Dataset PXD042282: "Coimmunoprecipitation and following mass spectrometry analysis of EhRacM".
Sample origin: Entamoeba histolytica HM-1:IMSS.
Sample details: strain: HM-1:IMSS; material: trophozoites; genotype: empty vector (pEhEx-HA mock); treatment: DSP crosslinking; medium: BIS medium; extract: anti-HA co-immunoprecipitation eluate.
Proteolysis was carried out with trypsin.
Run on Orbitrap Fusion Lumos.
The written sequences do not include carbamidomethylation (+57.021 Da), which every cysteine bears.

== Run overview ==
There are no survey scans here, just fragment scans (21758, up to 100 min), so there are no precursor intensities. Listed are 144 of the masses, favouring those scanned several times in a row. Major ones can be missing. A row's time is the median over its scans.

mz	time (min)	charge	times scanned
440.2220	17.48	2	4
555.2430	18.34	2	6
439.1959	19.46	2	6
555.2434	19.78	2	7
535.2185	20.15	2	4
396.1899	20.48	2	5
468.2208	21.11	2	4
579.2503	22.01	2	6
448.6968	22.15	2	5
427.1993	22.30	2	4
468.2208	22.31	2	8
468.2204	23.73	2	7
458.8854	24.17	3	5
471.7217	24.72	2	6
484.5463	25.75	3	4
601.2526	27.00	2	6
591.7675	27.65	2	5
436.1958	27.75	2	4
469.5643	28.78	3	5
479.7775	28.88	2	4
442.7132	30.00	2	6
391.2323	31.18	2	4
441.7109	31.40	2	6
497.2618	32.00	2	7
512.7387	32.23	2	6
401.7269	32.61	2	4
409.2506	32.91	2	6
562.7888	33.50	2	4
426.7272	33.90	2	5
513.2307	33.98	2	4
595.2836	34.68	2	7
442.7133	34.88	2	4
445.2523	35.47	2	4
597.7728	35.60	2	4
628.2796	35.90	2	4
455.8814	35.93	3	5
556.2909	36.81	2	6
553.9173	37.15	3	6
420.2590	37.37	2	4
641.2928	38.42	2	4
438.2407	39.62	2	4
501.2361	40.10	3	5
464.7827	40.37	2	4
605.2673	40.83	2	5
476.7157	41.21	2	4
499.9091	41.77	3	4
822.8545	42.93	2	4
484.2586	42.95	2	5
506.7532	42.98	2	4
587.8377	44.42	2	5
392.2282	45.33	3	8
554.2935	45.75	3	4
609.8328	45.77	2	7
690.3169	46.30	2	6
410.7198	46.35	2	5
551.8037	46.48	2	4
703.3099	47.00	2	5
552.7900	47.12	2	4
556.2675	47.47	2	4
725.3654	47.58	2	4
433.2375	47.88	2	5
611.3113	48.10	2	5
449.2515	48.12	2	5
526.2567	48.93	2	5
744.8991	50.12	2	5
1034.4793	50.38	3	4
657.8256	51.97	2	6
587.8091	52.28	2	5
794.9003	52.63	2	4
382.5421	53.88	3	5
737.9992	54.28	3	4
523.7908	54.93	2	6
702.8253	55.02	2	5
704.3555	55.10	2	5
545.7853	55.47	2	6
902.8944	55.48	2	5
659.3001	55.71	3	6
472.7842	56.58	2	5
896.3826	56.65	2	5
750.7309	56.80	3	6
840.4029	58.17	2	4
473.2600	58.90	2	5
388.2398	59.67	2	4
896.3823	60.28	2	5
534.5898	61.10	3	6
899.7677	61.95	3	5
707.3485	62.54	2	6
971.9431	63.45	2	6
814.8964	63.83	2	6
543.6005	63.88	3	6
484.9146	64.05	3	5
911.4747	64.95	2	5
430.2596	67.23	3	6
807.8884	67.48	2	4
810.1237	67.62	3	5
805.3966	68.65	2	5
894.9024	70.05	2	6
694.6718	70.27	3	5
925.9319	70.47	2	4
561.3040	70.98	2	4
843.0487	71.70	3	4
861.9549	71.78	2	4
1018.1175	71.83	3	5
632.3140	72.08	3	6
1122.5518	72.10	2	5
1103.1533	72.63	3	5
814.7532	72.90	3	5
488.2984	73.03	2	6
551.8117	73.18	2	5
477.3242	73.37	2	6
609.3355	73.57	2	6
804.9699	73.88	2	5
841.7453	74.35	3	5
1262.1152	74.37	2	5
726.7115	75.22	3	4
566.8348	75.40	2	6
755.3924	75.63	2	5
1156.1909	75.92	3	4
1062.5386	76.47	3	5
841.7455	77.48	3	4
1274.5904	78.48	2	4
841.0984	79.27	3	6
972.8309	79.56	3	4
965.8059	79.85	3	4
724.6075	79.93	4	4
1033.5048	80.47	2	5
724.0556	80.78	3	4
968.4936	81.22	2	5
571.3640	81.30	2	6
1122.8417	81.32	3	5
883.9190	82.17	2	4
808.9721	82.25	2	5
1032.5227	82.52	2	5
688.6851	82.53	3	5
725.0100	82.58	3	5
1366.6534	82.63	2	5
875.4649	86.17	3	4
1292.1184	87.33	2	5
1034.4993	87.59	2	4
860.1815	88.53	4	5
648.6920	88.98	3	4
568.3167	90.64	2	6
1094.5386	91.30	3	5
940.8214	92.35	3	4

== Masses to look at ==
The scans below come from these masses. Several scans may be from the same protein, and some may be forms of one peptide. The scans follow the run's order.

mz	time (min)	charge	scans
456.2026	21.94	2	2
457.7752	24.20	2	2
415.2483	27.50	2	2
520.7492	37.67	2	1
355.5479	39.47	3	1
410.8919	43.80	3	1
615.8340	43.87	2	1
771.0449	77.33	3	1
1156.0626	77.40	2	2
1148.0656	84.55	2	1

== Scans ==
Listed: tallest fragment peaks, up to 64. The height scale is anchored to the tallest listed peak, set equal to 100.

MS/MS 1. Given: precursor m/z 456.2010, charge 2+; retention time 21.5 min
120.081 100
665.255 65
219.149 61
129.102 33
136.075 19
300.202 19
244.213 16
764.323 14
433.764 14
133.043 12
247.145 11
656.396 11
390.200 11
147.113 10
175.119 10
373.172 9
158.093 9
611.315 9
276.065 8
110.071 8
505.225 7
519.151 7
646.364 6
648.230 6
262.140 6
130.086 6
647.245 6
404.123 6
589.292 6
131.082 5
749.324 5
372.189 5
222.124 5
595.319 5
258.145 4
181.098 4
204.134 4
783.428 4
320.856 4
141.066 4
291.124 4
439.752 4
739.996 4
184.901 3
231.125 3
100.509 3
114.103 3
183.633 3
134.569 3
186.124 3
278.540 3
Explained peaks: y(1) +K at 147.113; y(2) +D at 262.140; y(3) +Q at 390.200; y(4) +D at 505.225; y(5) +C at 665.255; y(6) +V at 764.323; b(2) +FV at 247.145; y(1)-H2O at 129.102; y(1)-NH3 at 130.086; y(3)-H2O at 372.189; y(3)-NH3 at 373.172; y(5)-H2O at 647.245; y(5)-NH3 at 648.230; a(2) at 219.149; internal CD at 276.065; internal CDQ at 404.123; internal CDQD at 519.151; immonium F at 120.081; immonium C(cam) at 133.043
Peptide: FVCDQDK 0.99
From: DNA/RNA-binding protein Alba-like domain-containing protein (EHI_006070, C4M2P1)

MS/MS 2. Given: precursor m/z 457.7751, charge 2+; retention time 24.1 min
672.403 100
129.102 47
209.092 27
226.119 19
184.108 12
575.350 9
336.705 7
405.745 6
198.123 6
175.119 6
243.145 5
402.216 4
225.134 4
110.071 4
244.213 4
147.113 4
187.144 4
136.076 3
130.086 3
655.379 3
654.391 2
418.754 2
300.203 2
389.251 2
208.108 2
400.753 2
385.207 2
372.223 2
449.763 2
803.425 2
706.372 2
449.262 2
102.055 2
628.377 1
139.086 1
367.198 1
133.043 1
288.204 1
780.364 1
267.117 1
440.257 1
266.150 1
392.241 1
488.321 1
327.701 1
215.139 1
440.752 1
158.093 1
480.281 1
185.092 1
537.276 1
Explained peaks: y(1) +R at 175.119; y(2) +I at 288.204; y(3) +T at 389.251; y(4) +V at 488.321; y(5) +S at 575.350; y(6) +P at 672.403; y(6) 2+ at 336.705; y(7) 2+ +K at 400.753; b(2) +NK at 243.145; y(1)-NH3 at 158.093; y(3)-NH3 at 372.223; y(6)-H2O at 654.391; y(6)-NH3 at 655.379; y(6)-H2O 2+ at 327.701; y(7)-NH3 2+ at 392.241; b(2)-H2O at 225.134; b(2)-NH3 at 226.119; precursor-NH3 2+ at 449.262; internal PS at 185.092; internal TI-CO at 187.144; internal TI at 215.139; internal PSVT at 385.207; precursor-NH3 2+ iso1 at 449.763
Peptide: NKPSVTIR 0.99
From: DNA/RNA-binding protein Alba-like domain-containing protein (EHI_006070, C4M2P1)

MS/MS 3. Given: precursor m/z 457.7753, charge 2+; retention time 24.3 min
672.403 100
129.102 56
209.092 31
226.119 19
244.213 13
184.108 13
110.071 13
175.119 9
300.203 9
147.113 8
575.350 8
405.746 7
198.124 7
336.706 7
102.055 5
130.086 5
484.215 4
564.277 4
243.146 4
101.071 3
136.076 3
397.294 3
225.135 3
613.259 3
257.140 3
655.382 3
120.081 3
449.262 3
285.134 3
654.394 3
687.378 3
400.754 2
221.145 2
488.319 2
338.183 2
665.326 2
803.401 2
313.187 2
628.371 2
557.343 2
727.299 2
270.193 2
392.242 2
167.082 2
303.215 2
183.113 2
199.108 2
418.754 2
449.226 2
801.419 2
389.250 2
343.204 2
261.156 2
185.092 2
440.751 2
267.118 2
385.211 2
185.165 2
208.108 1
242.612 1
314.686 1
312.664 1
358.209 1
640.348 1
The same precursor as scan 2 and at about the same time. Recurring here: scan 2's b(2), y(1), y(3), y(4), y(5), y(6), y(6) 2+ and y(7) 2+.
Explained peaks: y(1) +R at 175.119; y(3) +TI at 389.250; y(4) +V at 488.319; y(5) +S at 575.350; y(6) +P at 672.403; y(6) 2+ at 336.706; y(7) 2+ +K at 400.754; b(2) +NK at 243.146; y(2)-H2O at 270.193; y(5)-H2O at 557.343; y(6)-H2O at 654.394; y(6)-NH3 at 655.382; y(7)-NH3 2+ at 392.242; b(2)-H2O at 225.135; b(2)-NH3 at 226.119; precursor-NH3 2+ at 449.262; internal PS-H2O at 167.082; internal PS at 185.092; internal KPS at 313.187; internal PSVT at 385.211
Peptide: NKPSVTIR 0.99
From: DNA/RNA-binding protein Alba-like domain-containing protein (EHI_006070, C4M2P1)

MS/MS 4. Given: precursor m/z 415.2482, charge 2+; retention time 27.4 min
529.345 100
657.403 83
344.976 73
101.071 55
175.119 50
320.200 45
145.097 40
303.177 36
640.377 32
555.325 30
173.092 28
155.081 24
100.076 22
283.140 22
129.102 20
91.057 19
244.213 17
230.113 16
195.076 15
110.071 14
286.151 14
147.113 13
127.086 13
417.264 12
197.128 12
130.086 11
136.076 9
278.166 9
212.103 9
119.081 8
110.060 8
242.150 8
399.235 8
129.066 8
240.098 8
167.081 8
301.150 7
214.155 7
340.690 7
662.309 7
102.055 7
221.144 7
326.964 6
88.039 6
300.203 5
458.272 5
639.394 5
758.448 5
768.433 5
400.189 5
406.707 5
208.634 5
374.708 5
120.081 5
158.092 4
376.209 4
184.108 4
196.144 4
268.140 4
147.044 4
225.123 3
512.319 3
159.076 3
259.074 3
Explained peaks: y(1) +R at 175.119; y(2) +Q at 303.177; y(4) +II at 529.345; y(5) +Q at 657.403; y(6) +T at 758.448; b(2) +AT at 173.092; b(3) +Q at 301.150; y(1)-NH3 at 158.092; y(2)-NH3 at 286.151; y(3)-NH3 at 399.235; y(4)-NH3 at 512.319; y(5)-NH3 at 640.377; b(2)-H2O at 155.081; b(3)-H2O at 283.140; a(2) at 145.097; internal TQ-H2O at 212.103; internal QI-CO at 214.155; internal TQ at 230.113; internal QI at 242.150; immonium Q at 101.071
Peptide: ATQIIQR 0.99
From: DNA/RNA-binding protein Alba-like domain-containing protein (EHI_006070, C4M2P1)

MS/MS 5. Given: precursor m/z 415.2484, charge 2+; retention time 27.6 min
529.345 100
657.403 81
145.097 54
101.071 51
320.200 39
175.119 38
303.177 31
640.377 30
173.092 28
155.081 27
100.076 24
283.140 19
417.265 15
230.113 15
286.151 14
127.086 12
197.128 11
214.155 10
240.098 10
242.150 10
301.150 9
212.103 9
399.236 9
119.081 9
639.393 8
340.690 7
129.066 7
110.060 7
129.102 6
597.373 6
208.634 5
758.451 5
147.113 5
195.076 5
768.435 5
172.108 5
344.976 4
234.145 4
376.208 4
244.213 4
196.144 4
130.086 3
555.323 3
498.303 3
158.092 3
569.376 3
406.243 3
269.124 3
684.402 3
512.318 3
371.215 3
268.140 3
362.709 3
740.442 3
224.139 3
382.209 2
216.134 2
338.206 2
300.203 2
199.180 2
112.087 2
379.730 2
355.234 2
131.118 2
Same precursor as scan 4 and at about the same time. The peaks in common include scan 4's b(2), b(3), y(1), y(2), y(4), y(5) and y(6).
Explained peaks: y(1) +R at 175.119; y(2) +Q at 303.177; y(4) +II at 529.345; y(5) +Q at 657.403; y(6) +T at 758.451; y(6) 2+ at 379.730; b(2) +AT at 173.092; b(3) +Q at 301.150; y(1)-NH3 at 158.092; y(2)-NH3 at 286.151; y(3)-NH3 at 399.236; y(4)-NH3 at 512.318; y(5)-NH3 at 640.377; y(6)-H2O at 740.442; y(6)-NH3 2+ at 371.215; b(2)-H2O at 155.081; b(3)-H2O at 283.140; a(2) at 145.097; precursor-H2O 2+ at 406.243; internal TQ-H2O at 212.103; internal QI-CO at 214.155; internal TQ at 230.113; internal QI at 242.150; internal QII at 355.234; immonium Q at 101.071; immonium R-NH3 at 112.087
Peptide: ATQIIQR 0.99
From: DNA/RNA-binding protein Alba-like domain-containing protein (EHI_006070, C4M2P1)

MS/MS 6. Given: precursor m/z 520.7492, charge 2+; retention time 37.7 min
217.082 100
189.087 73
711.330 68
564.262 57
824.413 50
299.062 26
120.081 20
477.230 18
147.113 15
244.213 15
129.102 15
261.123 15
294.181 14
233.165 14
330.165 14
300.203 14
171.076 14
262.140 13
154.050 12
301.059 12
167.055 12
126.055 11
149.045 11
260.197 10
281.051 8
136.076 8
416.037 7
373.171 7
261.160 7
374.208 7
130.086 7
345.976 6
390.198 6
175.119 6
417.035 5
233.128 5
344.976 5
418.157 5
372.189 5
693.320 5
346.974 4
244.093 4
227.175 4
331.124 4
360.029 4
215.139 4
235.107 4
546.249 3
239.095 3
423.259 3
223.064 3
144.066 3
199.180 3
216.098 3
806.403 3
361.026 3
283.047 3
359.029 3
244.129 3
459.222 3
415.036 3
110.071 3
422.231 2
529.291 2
Explained peaks: y(1) +K at 147.113; y(2) +D at 262.140; y(3) +Q at 390.198; y(6) +FSS at 711.330; y(7) +L at 824.413; b(2) +SE at 217.082; b(3) +L at 330.165; b(4) +F at 477.230; b(5) +S at 564.262; y(1)-H2O at 129.102; y(1)-NH3 at 130.086; y(2)-H2O at 244.129; y(3)-H2O at 372.189; y(3)-NH3 at 373.171; y(6)-H2O at 693.320; y(7)-H2O at 806.403; b(4)-H2O at 459.222; a(2) at 189.087; internal SQ at 216.098; internal LF-CO at 233.165; internal FS at 235.107; internal QD at 244.093; internal LF at 261.160; internal SQD at 331.124; internal SSQD at 418.157; immonium F at 120.081
Peptide: SELFSSQDK 0.99
From: DNA/RNA-binding protein Alba-like domain-containing protein (EHI_006070, C4M2P1)

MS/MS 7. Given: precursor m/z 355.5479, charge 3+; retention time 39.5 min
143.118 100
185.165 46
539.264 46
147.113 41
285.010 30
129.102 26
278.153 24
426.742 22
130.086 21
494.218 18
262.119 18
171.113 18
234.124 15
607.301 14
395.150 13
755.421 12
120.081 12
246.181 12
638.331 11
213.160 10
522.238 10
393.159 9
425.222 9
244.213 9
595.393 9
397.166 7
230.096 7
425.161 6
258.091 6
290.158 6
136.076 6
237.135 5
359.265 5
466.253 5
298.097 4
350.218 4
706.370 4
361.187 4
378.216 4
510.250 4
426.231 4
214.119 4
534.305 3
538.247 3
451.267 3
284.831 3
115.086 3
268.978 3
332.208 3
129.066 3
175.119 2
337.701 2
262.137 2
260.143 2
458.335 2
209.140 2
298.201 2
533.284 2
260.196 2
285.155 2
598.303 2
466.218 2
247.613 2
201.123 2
Explained peaks: y(1) +K at 147.113; y(2) +V at 246.181; y(3) +I at 359.265; y(4) +V at 458.335; y(5) +H at 595.393; y(5) 2+ at 298.201; y(6) +C at 755.421; y(6) 2+ at 378.216; y(7) 2+ +P at 426.742; y(7) 3+ at 284.831; b(2) +VL at 213.160; b(5) +PCH at 607.301; b(6) +V at 706.370; y(1)-H2O at 129.102; y(1)-NH3 at 130.086; a(2) at 185.165; internal HVI at 350.218; internal PCH at 395.150; internal CHV at 397.166; internal PCHV at 494.218; internal CHVI at 510.250
Peptide: VLPCHVIVK 0.99
From: DNA/RNA-binding protein Alba-like domain-containing protein (EHI_006070, C4M2P1)

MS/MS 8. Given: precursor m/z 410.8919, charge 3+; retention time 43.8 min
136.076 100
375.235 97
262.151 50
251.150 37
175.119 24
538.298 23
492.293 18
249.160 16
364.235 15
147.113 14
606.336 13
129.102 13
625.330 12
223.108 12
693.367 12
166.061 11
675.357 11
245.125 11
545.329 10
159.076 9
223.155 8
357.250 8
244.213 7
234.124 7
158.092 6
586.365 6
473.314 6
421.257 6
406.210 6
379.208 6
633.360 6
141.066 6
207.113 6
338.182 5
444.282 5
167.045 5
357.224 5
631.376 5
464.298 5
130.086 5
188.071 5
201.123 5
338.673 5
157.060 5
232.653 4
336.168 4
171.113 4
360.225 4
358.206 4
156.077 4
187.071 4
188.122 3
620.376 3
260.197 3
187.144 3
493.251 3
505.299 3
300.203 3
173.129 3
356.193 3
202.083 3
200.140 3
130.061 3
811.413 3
Explained peaks: y(1) +R at 175.119; y(2) +S at 262.151; y(3) +I at 375.235; y(3) 2+ at 188.122; y(4) +Y at 538.298; y(5) +S at 625.330; b(2) +IH at 251.150; b(3) +I at 364.235; b(4) +G at 421.257; b(5) +A at 492.293; b(6) +N at 606.336; b(7) +S at 693.367; y(1)-NH3 at 158.092; y(2)-NH3 at 245.125; y(3)-H2O at 357.224; y(3)-NH3 at 358.206; b(7)-H2O at 675.357; b(7)-H2O 2+ at 338.182; b(7)-NH3 2+ at 338.673; a(2) at 223.155; a(5) at 464.298; internal IG at 171.113; internal IS-CO at 173.129; internal IS at 201.123; internal NS at 202.083; internal IGAN at 356.193; internal HIGA at 379.208; immonium Y at 136.076
Peptide: IHIGANSYISR 0.99
From: DNA/RNA-binding protein Alba-like domain-containing protein (EHI_006070, C4M2P1)

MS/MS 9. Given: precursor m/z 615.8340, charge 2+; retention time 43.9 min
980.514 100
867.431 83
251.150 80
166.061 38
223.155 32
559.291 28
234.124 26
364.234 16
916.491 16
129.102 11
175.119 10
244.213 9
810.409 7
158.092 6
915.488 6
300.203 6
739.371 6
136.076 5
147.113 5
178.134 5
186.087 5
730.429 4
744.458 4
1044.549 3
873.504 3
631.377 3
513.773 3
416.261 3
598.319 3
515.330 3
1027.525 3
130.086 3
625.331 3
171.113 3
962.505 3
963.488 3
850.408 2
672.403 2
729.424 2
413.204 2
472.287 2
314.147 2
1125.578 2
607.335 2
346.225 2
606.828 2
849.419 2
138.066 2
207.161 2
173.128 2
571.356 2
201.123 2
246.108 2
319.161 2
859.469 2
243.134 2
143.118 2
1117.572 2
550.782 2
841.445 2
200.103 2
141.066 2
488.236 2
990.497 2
Same neutral mass as scan 8, at another charge and at about the same time. The peaks in common include scan 8's b(2), b(3), y(1) and y(5).
Explained peaks: y(1) +R at 175.119; y(5) at 625.331; y(6) +N at 739.371; y(7) +A at 810.409; y(8) +G at 867.431; y(9) +I at 980.514; y(10) +H at 1117.572; y(10) 2+ at 559.291; b(2) +IH at 251.150; b(3) +I at 364.234; y(1)-NH3 at 158.092; y(8)-H2O at 849.419; y(8)-NH3 at 850.408; y(9)-H2O at 962.505; y(9)-NH3 at 963.488; y(10)-NH3 2+ at 550.782; b(3)-H2O at 346.225; a(2) at 223.155; precursor-H2O 2+ at 606.828; internal IG-CO at 143.118; internal IG at 171.113; internal IS-CO at 173.128; internal IS at 201.123; immonium Y at 136.076; precursor-H2O 2+ iso1 at 607.335
Peptide: IHIGANSYISR 0.99
From: DNA/RNA-binding protein Alba-like domain-containing protein (EHI_006070, C4M2P1)
Likely interfering peptide: NAQGEDVVAGIR [z=2] - b(2) at 186.087; b(3) at 314.147; y(4) at 416.261; y(5) at 515.330; y(7) at 729.424; y(9) at 915.488

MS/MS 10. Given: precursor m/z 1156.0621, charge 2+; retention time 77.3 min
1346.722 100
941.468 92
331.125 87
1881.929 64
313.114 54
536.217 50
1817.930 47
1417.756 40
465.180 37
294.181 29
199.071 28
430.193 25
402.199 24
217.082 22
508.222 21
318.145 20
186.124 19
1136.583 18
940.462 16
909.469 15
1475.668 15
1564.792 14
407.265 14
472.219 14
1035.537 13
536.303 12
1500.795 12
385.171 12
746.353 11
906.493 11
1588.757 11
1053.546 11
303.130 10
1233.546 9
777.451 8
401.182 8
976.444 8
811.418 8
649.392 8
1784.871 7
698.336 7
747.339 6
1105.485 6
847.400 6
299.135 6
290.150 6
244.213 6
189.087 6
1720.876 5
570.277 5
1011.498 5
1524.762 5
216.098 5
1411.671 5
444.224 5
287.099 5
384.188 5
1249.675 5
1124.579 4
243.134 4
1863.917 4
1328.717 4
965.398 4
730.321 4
Explained peaks: y(2) +FK at 294.181; y(3) +I at 407.265; y(4) +E at 536.303; y(5) +L at 649.392; y(6) +Q at 777.451; y(7) +E at 906.493; y(8) +E at 1035.537; y(9) +T at 1136.583; y(10) +L at 1249.675; y(11) +P at 1346.722; y(12) +A at 1417.756; y(13) +M(+15.99) at 1564.792; y(15) +GY at 1784.871; y(16) +P at 1881.929; y(16) 2+ at 941.468; b(2) +DT at 217.082; b(3) +N at 331.125; b(4) +V at 430.193; b(9) at 965.398; y(11)-H2O at 1328.717; y(13)-CH4SO at 1500.795; y(15)-CH4SO at 1720.876; y(16)-CH4SO at 1817.930; y(16)-H2O at 1863.917; y(16)-CH4SO 2+ at 909.469; b(2)-H2O at 199.071; b(3)-H2O at 313.114; a(2) at 189.087; a(3) at 303.130; a(4) at 402.199; internal TN at 216.098; internal LE at 243.134; internal PGY at 318.145; internal PGYM(+15.99) at 465.180; internal PGYM(+15.99)A at 536.217; internal PLTEE at 570.277; internal PLTEEQ at 698.336
Peptide: DTNVPGYM(+15.99)APLTEEQLEIFK 0.99
From: DNA/RNA-binding protein Alba-like domain-containing protein (EHI_006070, C4M2P1)

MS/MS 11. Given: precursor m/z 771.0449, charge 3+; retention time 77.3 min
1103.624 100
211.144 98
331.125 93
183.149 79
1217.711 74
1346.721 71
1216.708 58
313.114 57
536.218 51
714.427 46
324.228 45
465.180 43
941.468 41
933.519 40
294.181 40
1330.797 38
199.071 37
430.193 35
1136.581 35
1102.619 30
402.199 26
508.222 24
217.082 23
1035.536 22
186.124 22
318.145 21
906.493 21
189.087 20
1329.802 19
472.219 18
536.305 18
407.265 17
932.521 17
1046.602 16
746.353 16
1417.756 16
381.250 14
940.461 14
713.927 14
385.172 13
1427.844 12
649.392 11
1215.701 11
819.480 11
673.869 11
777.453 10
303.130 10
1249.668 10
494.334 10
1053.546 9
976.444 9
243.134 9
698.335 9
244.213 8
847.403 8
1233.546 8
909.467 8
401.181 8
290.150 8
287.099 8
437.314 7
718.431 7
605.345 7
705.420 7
Same neutral mass as scan 10, at another charge and at about the same time. Recurring here: scan 10's y(6), y(7), y(8), y(9), y(10), y(11), y(12) and y(16) 2+.
Explained peaks: y(2) +FK at 294.181; y(3) +I at 407.265; y(4) +E at 536.305; y(5) +L at 649.392; y(6) +Q at 777.453; y(7) +E at 906.493; y(8) +E at 1035.536; y(9) +T at 1136.581; y(10) +L at 1249.668; y(11) +P at 1346.721; y(11) 2+ at 673.869; y(12) +A at 1417.756; y(16) 2+ at 941.468; b(2) +DT at 217.082; b(3) +N at 331.125; b(4) +V at 430.193; y(16)-CH4SO 2+ at 909.467; b(2)-H2O at 199.071; b(3)-H2O at 313.114; a(2) at 189.087; a(3) at 303.130; a(4) at 402.199; internal PGY at 318.145; internal PGYM(+15.99) at 465.180; internal PGYM(+15.99)A at 536.218; internal PLTEEQ at 698.335
Peptide: DTNVPGYM(+15.99)APLTEEQLEIFK 0.99
From: DNA/RNA-binding protein Alba-like domain-containing protein (EHI_006070, C4M2P1)
Likely interfering peptide: IPIIGINTLQTISR [z=2] - b(2) at 211.144; b(3) at 324.228; b(4) at 437.314; b(5) at 494.334; y(8) at 932.521; y(10) at 1102.619; y(11) at 1215.701

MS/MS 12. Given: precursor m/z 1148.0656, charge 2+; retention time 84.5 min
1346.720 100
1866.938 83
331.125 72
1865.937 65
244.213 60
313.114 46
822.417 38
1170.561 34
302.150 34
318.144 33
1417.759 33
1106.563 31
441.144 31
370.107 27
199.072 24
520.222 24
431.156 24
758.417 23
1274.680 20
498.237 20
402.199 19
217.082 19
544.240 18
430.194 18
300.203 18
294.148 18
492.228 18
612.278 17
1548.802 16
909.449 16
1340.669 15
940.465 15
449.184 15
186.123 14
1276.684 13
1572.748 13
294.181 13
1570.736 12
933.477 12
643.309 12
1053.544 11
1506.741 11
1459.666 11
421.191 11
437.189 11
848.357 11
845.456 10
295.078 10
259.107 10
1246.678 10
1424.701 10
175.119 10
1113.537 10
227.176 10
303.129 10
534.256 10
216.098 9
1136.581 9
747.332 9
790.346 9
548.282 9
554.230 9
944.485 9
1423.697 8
Compared with scan 10, this peptide measures about 15.99 Da lighter. Recurring here: that scan's b(2), b(3), b(4), y(2), y(9), y(11) and y(12). Shifted by that mass, divided by the ion's charge: that scan's y(13) to 1548.802, y(16) to 1865.937, y(16) 2+ to 933.477.
Explained peaks: y(2) +FK at 294.181; y(9) at 1136.581; y(11) +PL at 1346.720; y(12) +A at 1417.759; y(13) +M at 1548.802; y(16) +PGY at 1865.937; y(16) 2+ at 933.477; b(2) +DT at 217.082; b(3) +N at 331.125; b(4) +V at 430.194; b(7) +PGY at 747.332; b(2)-H2O at 199.072; b(3)-H2O at 313.114; a(3) at 303.129; a(4) at 402.199; internal PGY at 318.144; internal PGYM at 449.184; internal PGYMA at 520.222; y(16) iso1 at 1866.938
Peptide: DTNVPGYMAPLTEEQLEIFK 0.90
From: DNA/RNA-binding protein Alba-like domain-containing protein (EHI_006070, C4M2P1)

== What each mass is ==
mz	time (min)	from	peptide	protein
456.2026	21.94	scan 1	FVCDQDK	DNA/RNA-binding protein Alba-like domain-containing protein (C4M2P1)
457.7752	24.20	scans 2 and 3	NKPSVTIR	DNA/RNA-binding protein Alba-like domain-containing protein (C4M2P1)
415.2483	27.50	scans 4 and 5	ATQIIQR	DNA/RNA-binding protein Alba-like domain-containing protein (C4M2P1)
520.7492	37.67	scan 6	SELFSSQDK	DNA/RNA-binding protein Alba-like domain-containing protein (C4M2P1)
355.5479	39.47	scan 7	VLPCHVIVK	DNA/RNA-binding protein Alba-like domain-containing protein (C4M2P1)
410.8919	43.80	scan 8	IHIGANSYISR	DNA/RNA-binding protein Alba-like domain-containing protein (C4M2P1)
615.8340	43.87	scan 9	IHIGANSYISR	DNA/RNA-binding protein Alba-like domain-containing protein (C4M2P1)
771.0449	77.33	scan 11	DTNVPGYM(+15.99)APLTEEQLEIFK	DNA/RNA-binding protein Alba-like domain-containing protein (C4M2P1)
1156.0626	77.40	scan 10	DTNVPGYM(+15.99)APLTEEQLEIFK	DNA/RNA-binding protein Alba-like domain-containing protein (C4M2P1)
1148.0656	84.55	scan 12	DTNVPGYMAPLTEEQLEIFK	DNA/RNA-binding protein Alba-like domain-containing protein (C4M2P1)

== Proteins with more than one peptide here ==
- Scans 1, 2, 3, 4, 5, 6, 7, 8, 9, 10, 11 and 12: 7 peptides of DNA/RNA-binding protein Alba-like domain-containing protein (EHI_006070, C4M2P1). These scans cover residues 28-38, 51-58, 70-101 and 124-143 of its 223 residues.